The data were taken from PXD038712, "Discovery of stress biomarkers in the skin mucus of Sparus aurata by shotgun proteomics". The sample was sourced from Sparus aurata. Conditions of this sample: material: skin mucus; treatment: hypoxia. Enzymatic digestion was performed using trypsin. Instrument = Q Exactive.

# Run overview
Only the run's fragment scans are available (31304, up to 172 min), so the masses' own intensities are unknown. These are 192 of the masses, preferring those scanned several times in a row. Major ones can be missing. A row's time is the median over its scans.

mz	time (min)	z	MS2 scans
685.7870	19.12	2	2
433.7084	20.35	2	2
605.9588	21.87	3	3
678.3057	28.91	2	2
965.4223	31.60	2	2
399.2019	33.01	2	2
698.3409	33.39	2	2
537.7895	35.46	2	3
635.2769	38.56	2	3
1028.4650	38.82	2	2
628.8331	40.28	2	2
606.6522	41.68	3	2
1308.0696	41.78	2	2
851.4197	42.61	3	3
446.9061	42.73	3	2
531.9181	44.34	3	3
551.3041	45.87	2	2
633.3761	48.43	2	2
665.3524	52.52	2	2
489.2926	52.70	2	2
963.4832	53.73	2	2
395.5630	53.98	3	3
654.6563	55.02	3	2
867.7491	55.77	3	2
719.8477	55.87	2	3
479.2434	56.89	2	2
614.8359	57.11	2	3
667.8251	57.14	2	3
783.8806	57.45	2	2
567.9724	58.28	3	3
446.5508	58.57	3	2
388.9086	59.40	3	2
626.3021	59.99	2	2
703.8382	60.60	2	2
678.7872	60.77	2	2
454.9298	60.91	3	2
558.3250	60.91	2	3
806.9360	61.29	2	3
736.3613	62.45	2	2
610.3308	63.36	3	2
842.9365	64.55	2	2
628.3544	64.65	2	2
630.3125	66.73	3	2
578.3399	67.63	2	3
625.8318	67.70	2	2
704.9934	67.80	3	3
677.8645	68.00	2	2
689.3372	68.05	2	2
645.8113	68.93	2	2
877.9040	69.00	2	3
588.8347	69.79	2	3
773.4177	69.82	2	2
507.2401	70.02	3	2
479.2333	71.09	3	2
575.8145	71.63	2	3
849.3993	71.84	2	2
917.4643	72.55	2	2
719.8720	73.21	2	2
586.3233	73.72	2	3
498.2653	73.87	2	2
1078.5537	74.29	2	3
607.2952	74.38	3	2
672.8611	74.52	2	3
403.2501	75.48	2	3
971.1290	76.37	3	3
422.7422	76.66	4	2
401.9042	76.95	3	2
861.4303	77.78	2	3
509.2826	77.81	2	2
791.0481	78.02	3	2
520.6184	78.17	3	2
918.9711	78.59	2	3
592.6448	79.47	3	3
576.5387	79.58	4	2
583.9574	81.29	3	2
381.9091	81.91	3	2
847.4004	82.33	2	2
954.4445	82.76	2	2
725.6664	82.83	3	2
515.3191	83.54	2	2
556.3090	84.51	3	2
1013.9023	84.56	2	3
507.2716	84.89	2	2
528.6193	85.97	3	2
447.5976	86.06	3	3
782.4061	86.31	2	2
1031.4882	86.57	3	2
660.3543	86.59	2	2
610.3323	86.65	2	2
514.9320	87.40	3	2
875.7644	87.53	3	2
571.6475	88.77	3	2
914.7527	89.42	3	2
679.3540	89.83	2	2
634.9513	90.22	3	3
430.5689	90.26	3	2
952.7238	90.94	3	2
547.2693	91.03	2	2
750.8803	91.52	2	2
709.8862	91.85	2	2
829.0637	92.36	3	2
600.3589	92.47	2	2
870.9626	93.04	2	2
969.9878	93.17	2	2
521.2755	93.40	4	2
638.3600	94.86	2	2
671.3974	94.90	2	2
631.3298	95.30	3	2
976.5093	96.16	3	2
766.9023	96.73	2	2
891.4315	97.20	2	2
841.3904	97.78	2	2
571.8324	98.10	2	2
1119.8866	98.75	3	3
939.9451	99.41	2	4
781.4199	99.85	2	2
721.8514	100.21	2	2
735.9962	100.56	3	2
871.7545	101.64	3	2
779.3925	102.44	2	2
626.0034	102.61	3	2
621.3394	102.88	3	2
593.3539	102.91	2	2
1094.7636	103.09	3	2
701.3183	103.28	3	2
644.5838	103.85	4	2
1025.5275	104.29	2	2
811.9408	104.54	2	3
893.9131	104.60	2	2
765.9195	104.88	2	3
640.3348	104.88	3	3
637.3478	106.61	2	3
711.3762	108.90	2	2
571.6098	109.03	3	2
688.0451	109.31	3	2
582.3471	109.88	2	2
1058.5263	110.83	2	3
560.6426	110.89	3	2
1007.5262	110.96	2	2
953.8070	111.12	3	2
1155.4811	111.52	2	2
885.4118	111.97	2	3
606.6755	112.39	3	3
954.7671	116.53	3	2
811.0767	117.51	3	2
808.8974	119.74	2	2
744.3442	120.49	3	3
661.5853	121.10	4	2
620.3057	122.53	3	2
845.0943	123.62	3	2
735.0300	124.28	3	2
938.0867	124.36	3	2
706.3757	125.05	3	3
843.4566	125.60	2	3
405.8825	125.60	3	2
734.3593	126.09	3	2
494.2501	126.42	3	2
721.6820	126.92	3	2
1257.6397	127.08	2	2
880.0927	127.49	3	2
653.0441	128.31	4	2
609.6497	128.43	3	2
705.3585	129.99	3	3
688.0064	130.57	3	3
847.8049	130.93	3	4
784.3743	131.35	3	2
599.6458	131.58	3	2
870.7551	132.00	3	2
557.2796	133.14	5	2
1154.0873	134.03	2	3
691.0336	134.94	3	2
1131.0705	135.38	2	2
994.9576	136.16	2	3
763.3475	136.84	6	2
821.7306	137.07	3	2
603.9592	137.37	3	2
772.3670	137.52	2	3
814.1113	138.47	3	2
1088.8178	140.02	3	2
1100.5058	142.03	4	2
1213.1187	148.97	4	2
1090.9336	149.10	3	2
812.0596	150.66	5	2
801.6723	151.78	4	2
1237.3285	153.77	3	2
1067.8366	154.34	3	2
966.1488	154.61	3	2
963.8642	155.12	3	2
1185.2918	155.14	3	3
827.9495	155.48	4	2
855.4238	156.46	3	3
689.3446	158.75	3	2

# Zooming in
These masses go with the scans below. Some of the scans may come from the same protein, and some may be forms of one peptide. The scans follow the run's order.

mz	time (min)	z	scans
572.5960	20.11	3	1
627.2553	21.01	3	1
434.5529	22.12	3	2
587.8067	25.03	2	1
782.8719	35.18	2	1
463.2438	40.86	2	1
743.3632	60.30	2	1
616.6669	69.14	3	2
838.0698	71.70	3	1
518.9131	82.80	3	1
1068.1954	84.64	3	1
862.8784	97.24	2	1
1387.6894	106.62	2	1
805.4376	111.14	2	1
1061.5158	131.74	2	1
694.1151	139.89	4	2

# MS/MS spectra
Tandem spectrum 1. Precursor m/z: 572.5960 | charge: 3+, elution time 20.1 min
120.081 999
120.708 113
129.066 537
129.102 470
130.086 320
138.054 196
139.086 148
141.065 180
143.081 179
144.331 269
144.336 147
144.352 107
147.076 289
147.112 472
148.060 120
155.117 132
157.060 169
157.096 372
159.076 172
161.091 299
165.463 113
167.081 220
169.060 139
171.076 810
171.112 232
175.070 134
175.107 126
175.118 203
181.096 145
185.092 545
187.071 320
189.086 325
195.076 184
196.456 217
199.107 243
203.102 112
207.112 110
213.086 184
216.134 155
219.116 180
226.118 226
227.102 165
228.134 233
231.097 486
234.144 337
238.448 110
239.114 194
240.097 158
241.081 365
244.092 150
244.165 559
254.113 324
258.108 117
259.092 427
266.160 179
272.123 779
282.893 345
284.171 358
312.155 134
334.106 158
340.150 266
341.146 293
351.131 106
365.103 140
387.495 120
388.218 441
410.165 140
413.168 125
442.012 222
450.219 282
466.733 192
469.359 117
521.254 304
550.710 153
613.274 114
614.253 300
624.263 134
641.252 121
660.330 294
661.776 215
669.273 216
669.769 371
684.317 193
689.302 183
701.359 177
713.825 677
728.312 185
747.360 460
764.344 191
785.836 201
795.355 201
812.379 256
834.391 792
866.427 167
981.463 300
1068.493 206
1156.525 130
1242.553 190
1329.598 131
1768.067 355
What each peak is:
F immonium	120.081
b2-H2O	171.076
y8	834.391
b3-H2O	272.123
y14++	713.825
y1	147.112
y1-H2O	129.102
y7	747.360
y2	284.171
b2	189.086
y1-NH3	130.086
y9	981.463
a2	161.091
y6	660.330
y10	1068.493
y15++	764.344
y12	1242.553
y2-H2O	266.160
y13	1329.598
y12-NH3++	613.274
Interpretation: STTPSSSSFSSSSTTHK (almost certain, 99%)
Protein: Rho GTPase activating protein 23 (ARHGAP23, A0A671W241)
Probably co-isolated: DAM[Oxidation]QYASESK, charge 2, m/z 573.24; its peaks: b2 187.071, y2 234.144, b3 334.106, y4 450.219, y5 521.254, y6 684.317, y7 812.379

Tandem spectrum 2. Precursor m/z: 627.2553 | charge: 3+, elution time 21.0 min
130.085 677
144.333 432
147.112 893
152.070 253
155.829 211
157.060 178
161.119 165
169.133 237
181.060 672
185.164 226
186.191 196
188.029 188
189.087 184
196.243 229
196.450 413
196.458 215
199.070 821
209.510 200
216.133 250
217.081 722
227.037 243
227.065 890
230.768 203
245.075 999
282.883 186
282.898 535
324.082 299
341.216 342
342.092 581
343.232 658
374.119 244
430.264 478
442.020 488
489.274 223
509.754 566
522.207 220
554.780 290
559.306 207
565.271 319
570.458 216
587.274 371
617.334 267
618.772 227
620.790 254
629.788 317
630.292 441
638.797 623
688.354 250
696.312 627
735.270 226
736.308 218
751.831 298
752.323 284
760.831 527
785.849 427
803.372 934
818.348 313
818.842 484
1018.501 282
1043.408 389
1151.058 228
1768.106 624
What each peak is:
b2	245.075
y7	803.372
y1	147.112
b2-H2O	227.065
a2	217.081
y1-NH3	130.085
y3	343.232
y12++	696.312
y11++	638.797
b3-H2O	342.092
y9++	509.754
y13++	760.831
y4	430.264
y11-H2O++ iso1	630.292
y10-H2O++	565.271
y11-H2O++	629.788
y14++	818.348
y13-H2O++	751.831
y13-NH3++	752.323
y9	1018.501
y6	688.354
SK internal	216.133
EDE internal	374.119
y5	559.306
Interpretation: EDDEDEESKDEESPVK (almost certain, 99%)
Protein: Nucleophosmin 1a (npm1a, A0A671TUQ4)

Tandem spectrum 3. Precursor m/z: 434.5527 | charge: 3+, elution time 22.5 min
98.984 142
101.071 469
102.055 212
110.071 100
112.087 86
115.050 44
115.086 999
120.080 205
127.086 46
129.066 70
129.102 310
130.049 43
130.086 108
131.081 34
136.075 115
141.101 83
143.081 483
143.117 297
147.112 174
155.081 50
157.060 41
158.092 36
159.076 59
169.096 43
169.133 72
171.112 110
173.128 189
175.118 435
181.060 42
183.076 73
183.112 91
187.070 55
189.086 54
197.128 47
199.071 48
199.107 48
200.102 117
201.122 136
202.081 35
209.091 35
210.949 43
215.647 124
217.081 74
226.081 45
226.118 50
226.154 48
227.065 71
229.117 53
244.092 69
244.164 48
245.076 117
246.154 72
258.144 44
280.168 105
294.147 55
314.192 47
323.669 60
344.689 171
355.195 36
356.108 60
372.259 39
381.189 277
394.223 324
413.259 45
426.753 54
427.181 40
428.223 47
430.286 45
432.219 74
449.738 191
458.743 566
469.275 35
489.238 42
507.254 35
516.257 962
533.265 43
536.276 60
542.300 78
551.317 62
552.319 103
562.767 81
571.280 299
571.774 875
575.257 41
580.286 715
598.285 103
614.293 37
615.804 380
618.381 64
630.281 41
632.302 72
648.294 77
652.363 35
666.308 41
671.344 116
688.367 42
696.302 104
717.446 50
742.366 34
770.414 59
What each peak is:
a2	115.086
y8++	516.257
y9-NH3++	571.774
y9++	580.286
y7++	458.743
b2	143.081
Q immonium	101.071
y1	175.118
y10++	615.804
y6++	394.223
y9-H2O++	571.280
E immonium	102.055
y7-H2O++	449.738
y5++	344.689
EV-CO internal	201.122
y3++	215.647
AQ internal	200.102
DE internal	245.076
y5-NH3	671.344
y4++	280.168
R-NH3 immonium	112.087
y4-NH3	542.300
DE-CO internal	217.081
DE-H2O internal	227.065
QD internal	244.092
y6-NH3	770.414
EV internal	229.117
y2-NH3	314.192
y3	430.286
y3-NH3	413.259
y5	688.367
y1-NH3	158.092
y8-H2O++	507.254
Interpretation: AAQDEVEEVRR (almost certain, 99%)
Protein: Huntingtin-interacting protein 1 (HIP1, A0A671WX58)

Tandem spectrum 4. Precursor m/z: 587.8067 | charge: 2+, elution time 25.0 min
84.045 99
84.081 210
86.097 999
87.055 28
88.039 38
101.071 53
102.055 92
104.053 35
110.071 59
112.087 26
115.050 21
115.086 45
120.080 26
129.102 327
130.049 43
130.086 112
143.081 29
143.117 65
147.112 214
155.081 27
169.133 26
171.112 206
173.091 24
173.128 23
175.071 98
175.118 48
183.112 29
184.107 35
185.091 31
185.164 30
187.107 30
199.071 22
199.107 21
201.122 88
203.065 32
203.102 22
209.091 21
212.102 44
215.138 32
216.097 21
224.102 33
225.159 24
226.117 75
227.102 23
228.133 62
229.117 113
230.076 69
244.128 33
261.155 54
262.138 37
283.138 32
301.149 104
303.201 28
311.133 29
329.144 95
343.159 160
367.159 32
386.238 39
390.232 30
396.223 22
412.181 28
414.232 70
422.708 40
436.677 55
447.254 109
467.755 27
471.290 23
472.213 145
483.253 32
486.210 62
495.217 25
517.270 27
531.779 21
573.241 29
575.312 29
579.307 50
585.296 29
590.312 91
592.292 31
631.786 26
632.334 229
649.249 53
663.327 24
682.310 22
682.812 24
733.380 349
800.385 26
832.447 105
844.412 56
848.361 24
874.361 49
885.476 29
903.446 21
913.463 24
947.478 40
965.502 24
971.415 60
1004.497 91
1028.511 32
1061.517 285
What each peak is:
L/I immonium	86.097
y8	733.380
y1-H2O	129.102
y12	1061.517
y7	632.334
y1	147.112
K-NH3 immonium	84.081
b2	171.112
b4	343.159
y1-NH3	130.086
y5	447.254
y9	832.447
GSGV internal	301.149
Q-NH3 immonium	84.045
GGDV internal	329.144
y11	1004.497
VT internal	201.122
SGV-H2O internal	226.117
GGD internal	230.076
a2	143.117
b3	228.133
Q immonium	101.071
y10	947.478
D immonium	88.039
SGV internal	244.128
y4	390.232
VT-H2O internal	183.112
y6	575.312
GG-CO internal	87.055
y3	303.201
VT-CO internal	173.128
GG internal	115.050
Interpretation: IGGDVTGQGSGVK (almost certain, 99%)
Protein: YTH domain-containing family protein (YTHDF1, A0A671WJH9)

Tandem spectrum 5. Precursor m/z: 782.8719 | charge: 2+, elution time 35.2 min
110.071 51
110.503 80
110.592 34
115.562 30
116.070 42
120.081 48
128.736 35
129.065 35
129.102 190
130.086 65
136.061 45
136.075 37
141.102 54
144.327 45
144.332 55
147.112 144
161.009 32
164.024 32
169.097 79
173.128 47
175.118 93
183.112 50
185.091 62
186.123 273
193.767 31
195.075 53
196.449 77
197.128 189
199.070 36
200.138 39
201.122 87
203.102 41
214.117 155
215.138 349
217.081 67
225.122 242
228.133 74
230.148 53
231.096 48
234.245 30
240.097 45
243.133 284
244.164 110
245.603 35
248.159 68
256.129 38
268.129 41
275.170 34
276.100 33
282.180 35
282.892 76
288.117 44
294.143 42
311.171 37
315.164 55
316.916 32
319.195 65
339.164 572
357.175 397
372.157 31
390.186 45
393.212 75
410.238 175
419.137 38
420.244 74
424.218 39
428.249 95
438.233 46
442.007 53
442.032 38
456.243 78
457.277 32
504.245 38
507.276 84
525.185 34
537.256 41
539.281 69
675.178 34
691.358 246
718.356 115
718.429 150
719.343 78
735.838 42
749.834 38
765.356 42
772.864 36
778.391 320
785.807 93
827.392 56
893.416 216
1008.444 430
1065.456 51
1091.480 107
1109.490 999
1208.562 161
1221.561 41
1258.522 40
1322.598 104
What each peak is:
y11	1109.490
b3-H2O	339.164
y10	1008.444
b3	357.175
a2	215.138
y8	778.391
b2	243.133
NV-CO internal	186.123
y7	691.358
b2-H2O	225.122
y9	893.416
y1-H2O	129.102
y12	1208.562
NV internal	214.117
y1	147.112
y11-H2O	1091.480
y13	1322.598
a4	428.249
VT internal	201.122
y5	507.276
b4	456.243
y4	420.244
LN internal	228.133
b5-H2O	539.281
y2	248.159
TD internal	217.081
y3	319.195
y1-NH3	130.086
SP internal	185.091
NVT internal	315.164
y2-H2O	230.148
VT-H2O internal	183.112
VT-CO internal	173.128
b4-H2O	438.233
LN-CO internal	200.138
TDDS internal	419.137
TD-H2O internal	199.070
Interpretation: ELNVTDDSPSSTATK (almost certain, 99%)
Protein: Phosphatidylinositol 4,5-bisphosphate 5-phosphatase A (INPP5J, A0A671UWM9)

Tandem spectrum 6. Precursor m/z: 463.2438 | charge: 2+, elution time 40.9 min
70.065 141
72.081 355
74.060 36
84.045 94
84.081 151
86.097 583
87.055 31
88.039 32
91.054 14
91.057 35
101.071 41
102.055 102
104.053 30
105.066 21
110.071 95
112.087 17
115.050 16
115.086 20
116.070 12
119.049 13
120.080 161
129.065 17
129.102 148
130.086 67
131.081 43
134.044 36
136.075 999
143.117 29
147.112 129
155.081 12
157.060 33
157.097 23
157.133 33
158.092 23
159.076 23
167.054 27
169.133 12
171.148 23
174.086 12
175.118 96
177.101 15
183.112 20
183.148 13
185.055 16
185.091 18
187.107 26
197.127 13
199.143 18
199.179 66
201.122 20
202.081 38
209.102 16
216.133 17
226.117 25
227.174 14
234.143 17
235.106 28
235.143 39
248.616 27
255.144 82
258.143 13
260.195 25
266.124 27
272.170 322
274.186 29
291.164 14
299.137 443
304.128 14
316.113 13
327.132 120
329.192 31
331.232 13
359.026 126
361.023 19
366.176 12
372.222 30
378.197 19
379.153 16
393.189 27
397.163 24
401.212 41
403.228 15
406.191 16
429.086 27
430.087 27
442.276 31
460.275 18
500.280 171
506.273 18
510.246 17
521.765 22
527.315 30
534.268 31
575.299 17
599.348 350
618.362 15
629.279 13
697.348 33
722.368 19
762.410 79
What each peak is:
Y immonium	136.075
a2	299.137
V immonium	72.081
y5	599.348
y2	272.170
y4	500.280
P immonium	70.065
b2	327.132
E immonium	102.055
y1	175.118
E-H2O immonium	84.045
y2-NH3	255.144
y6	762.410
y3	401.212
y1-NH3	158.092
VV-CO internal	171.148
VV internal	199.143
R-NH3 immonium	112.087
Interpretation: YYVVEPR (almost certain, 99%)
Protein: Galactose-specific lectin nattectin-like (LOC115584950, A0A671U3W7)

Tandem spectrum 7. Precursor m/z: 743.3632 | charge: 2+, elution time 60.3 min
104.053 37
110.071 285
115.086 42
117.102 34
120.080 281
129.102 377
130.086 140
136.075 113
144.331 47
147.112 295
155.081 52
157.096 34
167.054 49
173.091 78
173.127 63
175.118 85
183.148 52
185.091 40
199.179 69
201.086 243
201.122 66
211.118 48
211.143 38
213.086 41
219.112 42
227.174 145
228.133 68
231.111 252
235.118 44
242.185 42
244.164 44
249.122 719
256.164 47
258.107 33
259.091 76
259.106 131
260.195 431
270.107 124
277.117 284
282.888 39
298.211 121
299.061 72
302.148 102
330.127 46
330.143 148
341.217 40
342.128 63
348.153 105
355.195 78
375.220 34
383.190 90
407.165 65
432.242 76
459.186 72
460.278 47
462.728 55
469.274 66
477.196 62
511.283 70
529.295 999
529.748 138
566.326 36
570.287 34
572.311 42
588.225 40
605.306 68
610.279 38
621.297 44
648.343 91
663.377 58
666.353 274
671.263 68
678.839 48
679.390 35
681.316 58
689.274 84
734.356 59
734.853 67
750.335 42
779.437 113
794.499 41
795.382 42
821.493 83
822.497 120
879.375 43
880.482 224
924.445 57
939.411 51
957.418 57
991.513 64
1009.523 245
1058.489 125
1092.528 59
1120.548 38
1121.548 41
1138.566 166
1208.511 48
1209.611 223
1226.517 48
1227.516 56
What each peak is:
y5	529.295
a2	249.122
y2	260.195
y1-H2O	129.102
y1	147.112
H immonium	110.071
b2	277.117
F immonium	120.080
y6	666.353
y9	1009.523
AE internal	201.086
y8	880.482
y11	1209.611
y10	1138.566
b3-H2O	330.143
y1-NH3	130.086
b2-H2O	259.106
PGD internal	270.107
y7	779.437
b3	348.153
y6-H2O	648.343
PGDL internal	383.190
b6-H2O	689.274
AE-CO internal	173.091
EE internal	259.091
y4	432.242
b4-H2O	459.186
y5-H2O	511.283
y11++	605.306
prec-NH3++	734.853
HPGD internal	407.165
y9-H2O	991.513
b4	477.196
prec-H2O++	734.356
b8	957.418
b11 iso1	1227.516
PG internal	155.081
b8-H2O	939.411
b11-H2O	1208.511
b11	1226.517
y12++	678.839
AEE internal	330.127
HP internal	235.118
FA internal	219.112
y2-H2O	242.185
y10-NH3	1121.548
b5-H2O	588.225
y10-H2O	1120.548
y3	375.220
Interpretation: EFAEETIHPGDLK (almost certain, 99%)
Protein: Tyrosine--tRNA ligase (YARS1, A0A671U9T9)

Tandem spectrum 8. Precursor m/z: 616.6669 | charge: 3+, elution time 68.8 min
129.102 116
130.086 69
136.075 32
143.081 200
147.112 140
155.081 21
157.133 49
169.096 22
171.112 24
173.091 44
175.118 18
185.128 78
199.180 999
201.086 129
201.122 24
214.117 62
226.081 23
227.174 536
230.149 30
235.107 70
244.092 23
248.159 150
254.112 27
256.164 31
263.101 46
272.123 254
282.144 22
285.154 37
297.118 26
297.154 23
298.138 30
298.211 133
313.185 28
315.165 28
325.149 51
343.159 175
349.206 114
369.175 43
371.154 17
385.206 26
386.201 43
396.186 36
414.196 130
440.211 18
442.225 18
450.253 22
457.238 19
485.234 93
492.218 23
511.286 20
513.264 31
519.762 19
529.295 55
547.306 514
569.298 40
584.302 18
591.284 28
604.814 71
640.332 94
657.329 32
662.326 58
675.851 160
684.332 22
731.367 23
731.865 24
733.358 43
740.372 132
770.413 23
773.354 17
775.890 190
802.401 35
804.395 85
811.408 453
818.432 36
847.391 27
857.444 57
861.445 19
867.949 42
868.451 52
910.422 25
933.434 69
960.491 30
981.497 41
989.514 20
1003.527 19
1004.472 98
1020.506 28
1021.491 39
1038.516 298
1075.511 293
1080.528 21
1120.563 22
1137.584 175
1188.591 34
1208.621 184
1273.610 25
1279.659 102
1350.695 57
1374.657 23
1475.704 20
What each peak is: none made
Interpretation: no confident match

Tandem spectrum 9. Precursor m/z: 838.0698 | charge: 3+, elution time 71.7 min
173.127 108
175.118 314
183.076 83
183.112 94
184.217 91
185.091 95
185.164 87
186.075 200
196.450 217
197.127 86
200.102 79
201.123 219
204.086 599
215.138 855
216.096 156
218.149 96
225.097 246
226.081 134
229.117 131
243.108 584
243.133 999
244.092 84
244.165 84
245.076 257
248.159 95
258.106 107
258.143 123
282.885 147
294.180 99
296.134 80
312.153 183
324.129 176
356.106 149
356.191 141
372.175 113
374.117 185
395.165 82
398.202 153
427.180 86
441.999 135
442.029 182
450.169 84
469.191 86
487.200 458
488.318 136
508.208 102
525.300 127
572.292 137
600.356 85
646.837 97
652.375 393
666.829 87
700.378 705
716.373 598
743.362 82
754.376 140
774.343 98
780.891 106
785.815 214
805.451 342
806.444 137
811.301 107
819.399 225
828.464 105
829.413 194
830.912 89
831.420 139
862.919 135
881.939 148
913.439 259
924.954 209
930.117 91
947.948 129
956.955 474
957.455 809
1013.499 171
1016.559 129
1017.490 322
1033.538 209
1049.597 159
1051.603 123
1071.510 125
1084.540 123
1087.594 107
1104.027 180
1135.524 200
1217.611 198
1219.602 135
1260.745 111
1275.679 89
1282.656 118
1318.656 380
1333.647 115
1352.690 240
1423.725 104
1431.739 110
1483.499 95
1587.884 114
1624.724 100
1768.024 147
What each peak is:
b2	243.133
a2	215.138
y18++ iso1	957.455
y6	700.378
y18++	956.955
b4	487.200
y1	175.118
y17++	913.439
y15++	819.399
y18-CH4SO++	924.954
y21++	1135.524
EED internal	374.117
b21++	1104.027
y19++	1013.499
EED-H2O internal	356.106
y16-CH4SO++ iso1	831.420
y16++	862.919
y18-H2O++	947.948
y9	1016.559
b3	372.175
y10	1087.594
y7	828.464
PPV internal	294.180
y16-CH4SO++	830.912
y12	1275.679
b4-H2O	469.191
Interpretation: LEEDISTSM[Oxidation]TNSTATSKPPVTMR (almost certain, 99%)
Protein: Poly(rC) binding protein 2 (LOC115584729, A0A671WDK8)

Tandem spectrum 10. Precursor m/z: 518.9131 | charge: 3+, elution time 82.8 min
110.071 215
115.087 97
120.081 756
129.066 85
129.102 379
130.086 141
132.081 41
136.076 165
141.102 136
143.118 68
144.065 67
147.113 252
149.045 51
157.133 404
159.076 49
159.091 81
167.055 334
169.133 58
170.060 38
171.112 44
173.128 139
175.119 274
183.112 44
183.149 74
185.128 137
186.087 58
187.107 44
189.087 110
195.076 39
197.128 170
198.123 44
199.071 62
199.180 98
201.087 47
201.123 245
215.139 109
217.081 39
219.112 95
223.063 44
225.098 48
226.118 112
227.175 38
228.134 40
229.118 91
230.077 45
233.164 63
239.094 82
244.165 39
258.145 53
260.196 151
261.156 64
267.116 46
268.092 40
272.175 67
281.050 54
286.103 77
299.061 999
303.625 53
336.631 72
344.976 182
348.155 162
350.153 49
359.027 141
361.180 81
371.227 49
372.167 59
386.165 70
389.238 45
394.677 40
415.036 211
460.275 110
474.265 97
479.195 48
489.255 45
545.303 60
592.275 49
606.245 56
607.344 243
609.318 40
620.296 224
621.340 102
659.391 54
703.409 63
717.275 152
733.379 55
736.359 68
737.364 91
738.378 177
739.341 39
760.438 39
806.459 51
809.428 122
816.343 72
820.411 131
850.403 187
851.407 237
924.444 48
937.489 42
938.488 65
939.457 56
What each peak is:
F immonium	120.081
y1-H2O	129.102
y1	147.113
y5	607.344
H immonium	110.071
y6	738.378
FAE internal	348.155
b6	717.275
y2	260.196
y1-NH3	130.086
y4	460.275
y6-NH3++	361.180
b7	816.343
b3	372.167
MFA internal	350.153
y3-H2O	371.227
MFAE internal	479.195
y3	389.238
Interpretation: FSHC[Carbamidomethyl]GQVMFAEIK selected as M+1 (almost certain, 99%)
Protein: Myelin expression factor 2 (MYEF2, A0A671XXY5)

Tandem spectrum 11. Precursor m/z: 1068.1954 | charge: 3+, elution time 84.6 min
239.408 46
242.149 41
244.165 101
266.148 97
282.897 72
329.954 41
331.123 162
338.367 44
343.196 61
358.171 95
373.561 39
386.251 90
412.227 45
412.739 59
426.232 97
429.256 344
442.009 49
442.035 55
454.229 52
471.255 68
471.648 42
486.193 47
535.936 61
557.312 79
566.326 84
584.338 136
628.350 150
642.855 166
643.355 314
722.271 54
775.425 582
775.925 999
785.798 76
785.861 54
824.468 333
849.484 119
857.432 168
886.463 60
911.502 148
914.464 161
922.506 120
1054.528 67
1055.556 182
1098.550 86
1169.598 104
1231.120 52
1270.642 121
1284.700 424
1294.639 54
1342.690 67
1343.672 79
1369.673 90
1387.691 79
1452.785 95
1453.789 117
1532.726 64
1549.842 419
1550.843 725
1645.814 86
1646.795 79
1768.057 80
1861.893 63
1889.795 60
What each peak is:
y3	429.256
y7	824.468
y10	1055.556
b3	331.123
b9	914.464
y5	628.350
y8	911.502
y12	1270.642
y11	1169.598
b14	1369.673
b11	1098.550
b16	1645.814
y26++	1343.672
y4	557.312
b15	1532.726
b18	1861.893
y7++	412.739
y3-NH3	412.227
VAA internal	242.149
Interpretation: SQDVSVAARPSPSSYLSEATNGSSPVAQPR[Deamidated]R (more likely than not, 70%) / SQDVSVAARPSPSSYLSEATNGSSPVAQPRR[Deamidated] (less likely, 15%)
Protein: VPS37B subunit of ESCRT-I b (VPS37B, A0A671W6T6)

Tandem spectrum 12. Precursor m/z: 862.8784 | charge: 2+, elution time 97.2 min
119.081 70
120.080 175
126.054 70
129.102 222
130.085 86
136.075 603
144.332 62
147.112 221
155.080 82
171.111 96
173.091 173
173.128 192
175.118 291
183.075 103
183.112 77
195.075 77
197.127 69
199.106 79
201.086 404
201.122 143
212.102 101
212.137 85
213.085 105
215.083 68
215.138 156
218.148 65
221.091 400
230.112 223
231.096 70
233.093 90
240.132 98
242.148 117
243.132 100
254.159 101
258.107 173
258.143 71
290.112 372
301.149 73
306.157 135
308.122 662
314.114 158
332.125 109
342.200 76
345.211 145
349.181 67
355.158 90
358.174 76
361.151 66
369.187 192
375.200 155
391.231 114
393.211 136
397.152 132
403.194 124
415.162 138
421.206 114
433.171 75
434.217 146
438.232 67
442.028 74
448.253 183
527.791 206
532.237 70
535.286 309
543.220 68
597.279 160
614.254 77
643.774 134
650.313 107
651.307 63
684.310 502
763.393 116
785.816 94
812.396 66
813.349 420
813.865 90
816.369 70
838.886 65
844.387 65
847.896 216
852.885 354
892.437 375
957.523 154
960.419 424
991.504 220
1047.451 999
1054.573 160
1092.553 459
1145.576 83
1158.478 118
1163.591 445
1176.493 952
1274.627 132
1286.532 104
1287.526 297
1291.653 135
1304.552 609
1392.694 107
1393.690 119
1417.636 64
What each peak is:
y8	1047.451
y9	1176.493
b3	308.122
y10	1304.552
Y immonium	136.075
y5	684.310
y7	960.419
y6	813.349
b2	221.091
b3-H2O	290.112
y10-NH3	1287.526
y1	175.118
QE-CO internal	230.112
SL-CO internal	173.128
F immonium	120.080
QE internal	258.107
y4	597.279
y3	434.217
SL internal	201.122
a4	393.211
y2	306.157
y10-H2O++	643.774
b4-H2O	403.194
y9-H2O	1158.478
LQ internal	242.148
b4	421.206
y10-H2O	1286.532
GSL-H2O internal	240.132
SL-H2O internal	183.112
GSL internal	258.143
b5-NH3	532.237
y11	1417.636
Interpretation: YGSLQESFESYQMR (highly likely, 90%)
Protein: VPS37B subunit of ESCRT-I b (VPS37B, A0A671W6T6)

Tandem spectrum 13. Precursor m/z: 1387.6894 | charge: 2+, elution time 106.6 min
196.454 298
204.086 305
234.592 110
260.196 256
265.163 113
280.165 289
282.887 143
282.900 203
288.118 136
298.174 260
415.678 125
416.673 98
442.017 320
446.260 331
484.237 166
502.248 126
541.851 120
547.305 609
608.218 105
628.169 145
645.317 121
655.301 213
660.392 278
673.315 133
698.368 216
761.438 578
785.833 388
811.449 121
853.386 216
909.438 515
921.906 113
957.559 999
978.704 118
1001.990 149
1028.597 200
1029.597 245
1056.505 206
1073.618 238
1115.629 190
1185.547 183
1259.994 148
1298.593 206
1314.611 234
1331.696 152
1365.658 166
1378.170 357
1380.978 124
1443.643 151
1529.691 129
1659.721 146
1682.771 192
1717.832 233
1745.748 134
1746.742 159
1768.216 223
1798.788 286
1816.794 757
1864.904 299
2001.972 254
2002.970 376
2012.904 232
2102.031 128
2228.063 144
What each peak is: none made
Interpretation: no peptide assigned

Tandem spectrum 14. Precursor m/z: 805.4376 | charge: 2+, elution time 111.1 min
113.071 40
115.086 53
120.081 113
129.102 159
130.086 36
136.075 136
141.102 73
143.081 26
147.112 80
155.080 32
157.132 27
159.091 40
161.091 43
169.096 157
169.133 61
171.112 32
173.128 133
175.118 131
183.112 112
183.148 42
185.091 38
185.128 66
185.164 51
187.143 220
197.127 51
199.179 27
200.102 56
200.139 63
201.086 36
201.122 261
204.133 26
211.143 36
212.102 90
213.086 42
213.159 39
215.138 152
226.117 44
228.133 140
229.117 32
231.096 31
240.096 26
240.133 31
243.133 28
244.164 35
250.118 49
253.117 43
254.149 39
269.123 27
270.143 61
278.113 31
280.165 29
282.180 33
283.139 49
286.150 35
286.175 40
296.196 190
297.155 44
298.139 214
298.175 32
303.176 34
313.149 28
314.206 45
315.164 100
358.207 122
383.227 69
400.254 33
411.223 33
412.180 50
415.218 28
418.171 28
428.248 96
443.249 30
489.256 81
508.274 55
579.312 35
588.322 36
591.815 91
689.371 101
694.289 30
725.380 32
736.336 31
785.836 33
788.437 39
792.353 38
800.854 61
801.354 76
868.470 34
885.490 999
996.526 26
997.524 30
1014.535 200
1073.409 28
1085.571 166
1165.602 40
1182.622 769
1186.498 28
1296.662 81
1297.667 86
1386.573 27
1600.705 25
What each peak is:
y7	885.490
y10	1182.622
b2	201.122
PAE internal	298.139
y8	1014.535
b3-H2O	296.196
y9	1085.571
PA internal	169.096
LN internal	228.133
a2	173.128
y1	175.118
b2-H2O	183.112
y5	689.371
SLN internal	315.164
b4	428.248
y10++	591.815
NP internal	212.102
y11 iso1	1297.667
y11	1296.662
y3	489.256
PA-CO internal	141.102
LN-CO internal	200.139
PV-CO internal	169.133
b5-NH3	508.274
PV internal	197.127
NPAE internal	412.180
NPA internal	283.139
b3	314.206
SLN-H2O internal	297.155
W immonium	159.091
y10-NH3	1165.602
y6	788.437
y4	588.322
AE internal	201.086
y2-NH3	286.150
b6-NH3	579.312
y2	303.176
y7-NH3	868.470
b4-NH3	411.223
a4	400.254
b7	725.380
PVT internal	298.175
y7++	443.249
y8-H2O iso1	997.524
PVT-H2O internal	280.165
y8-H2O	996.526
Interpretation: LSLNPAEPVTVWQR (almost certain, 99%)
Protein: ADP-dependent glucokinase (ADPGK, A0A671WY91)

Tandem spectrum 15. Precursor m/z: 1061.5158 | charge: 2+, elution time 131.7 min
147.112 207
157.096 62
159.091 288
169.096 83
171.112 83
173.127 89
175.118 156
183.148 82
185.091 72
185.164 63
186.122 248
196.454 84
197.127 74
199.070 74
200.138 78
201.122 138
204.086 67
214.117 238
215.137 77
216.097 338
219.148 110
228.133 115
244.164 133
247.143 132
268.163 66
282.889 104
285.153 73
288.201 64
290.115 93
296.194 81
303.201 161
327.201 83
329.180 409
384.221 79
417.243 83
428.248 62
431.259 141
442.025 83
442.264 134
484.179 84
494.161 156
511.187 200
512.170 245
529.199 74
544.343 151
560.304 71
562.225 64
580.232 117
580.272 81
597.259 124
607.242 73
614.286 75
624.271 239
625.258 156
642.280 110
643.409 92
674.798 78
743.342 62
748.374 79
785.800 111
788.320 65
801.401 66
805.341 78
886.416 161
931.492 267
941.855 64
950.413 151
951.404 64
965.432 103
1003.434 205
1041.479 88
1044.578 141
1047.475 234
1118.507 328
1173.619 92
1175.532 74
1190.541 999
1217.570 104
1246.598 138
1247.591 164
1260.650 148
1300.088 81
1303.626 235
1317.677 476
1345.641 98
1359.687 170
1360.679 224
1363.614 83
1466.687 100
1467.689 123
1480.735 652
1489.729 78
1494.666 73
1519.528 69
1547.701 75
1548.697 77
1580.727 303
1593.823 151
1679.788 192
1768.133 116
What each peak is:
y13	1480.735
y12	1317.677
a3	216.097
y8	931.492
b6-NH3	512.170
b7-H2O	624.271
y1	147.112
b6-H2O	511.187
y3	303.201
b7-NH3	625.258
y5	544.343
y14	1593.823
y11	1260.650
y4	431.259
y9	1044.578
b7	642.280
y10	1173.619
y6	643.409
b8	805.341
a7	614.286
b6	529.199
QGV internal	285.153
b8-NH3	788.320
Interpretation: EGGGNNIYGSEIC[Carbamidomethyl]QVLQGVK (almost certain, 99%)
Protein: Glutathione synthetase (GSS, A0A671UDV2)

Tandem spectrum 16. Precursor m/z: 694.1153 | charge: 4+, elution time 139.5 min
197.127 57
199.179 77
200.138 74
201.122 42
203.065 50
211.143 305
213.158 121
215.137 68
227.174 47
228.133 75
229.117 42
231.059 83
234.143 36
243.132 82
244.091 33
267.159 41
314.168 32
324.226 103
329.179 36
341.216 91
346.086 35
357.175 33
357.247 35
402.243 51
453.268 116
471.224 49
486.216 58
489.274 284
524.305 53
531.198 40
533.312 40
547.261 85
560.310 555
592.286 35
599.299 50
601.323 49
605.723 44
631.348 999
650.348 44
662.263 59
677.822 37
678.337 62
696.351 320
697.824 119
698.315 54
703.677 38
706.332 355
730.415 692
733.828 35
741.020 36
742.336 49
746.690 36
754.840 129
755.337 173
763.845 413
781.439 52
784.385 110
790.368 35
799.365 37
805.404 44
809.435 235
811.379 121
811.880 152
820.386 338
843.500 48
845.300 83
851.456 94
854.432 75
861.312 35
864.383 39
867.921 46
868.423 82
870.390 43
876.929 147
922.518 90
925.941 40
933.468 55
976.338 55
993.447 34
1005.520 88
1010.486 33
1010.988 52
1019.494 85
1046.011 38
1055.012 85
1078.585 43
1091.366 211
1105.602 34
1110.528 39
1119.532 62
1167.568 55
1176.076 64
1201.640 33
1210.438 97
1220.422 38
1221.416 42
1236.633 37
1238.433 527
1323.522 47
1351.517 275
What each peak is: none made
Interpretation: unassigned

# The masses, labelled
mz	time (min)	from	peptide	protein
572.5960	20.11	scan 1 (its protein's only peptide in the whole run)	STTPSSSSFSSSSTTHK	ARHGAP23 (rests on one peptide)
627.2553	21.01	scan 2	EDDEDEESKDEESPVK	npm1a
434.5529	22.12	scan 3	AAQDEVEEVRR	HIP1
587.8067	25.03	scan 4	IGGDVTGQGSGVK	YTHDF1
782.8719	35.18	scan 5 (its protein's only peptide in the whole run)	ELNVTDDSPSSTATK	INPP5J (rests on one peptide)
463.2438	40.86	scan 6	YYVVEPR	Galactose-specific lectin nattectin-like (A0A671U3W7)
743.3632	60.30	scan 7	EFAEETIHPGDLK	YARS1
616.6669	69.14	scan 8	no label	-
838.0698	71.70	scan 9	LEEDISTSM[Oxidation]TNSTATSKPPVTMR	Poly(rC) binding protein 2 (A0A671WDK8)
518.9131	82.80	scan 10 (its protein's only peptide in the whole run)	FSHC[Carbamidomethyl]GQVMFAEIK selected as M+1	MYEF2 (rests on one peptide)
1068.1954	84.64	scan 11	SQDVSVAARPSPSSYLSEATNGSSPVAQPR[Deamidated]R (site uncertain)	VPS37B
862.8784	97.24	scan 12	YGSLQESFESYQMR	VPS37B
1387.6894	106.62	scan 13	no label	-
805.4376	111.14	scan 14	LSLNPAEPVTVWQR	ADPGK
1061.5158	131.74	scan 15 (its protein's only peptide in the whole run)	EGGGNNIYGSEIC[Carbamidomethyl]QVLQGVK	GSS (rests on one peptide)
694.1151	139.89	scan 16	no label	-

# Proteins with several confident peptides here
- Scans 11 and 12: 2 peptides of VPS37B subunit of ESCRT-I b (VPS37B, A0A671W6T6). These scans cover residues 75-88 and 177-207 of its 286 residues.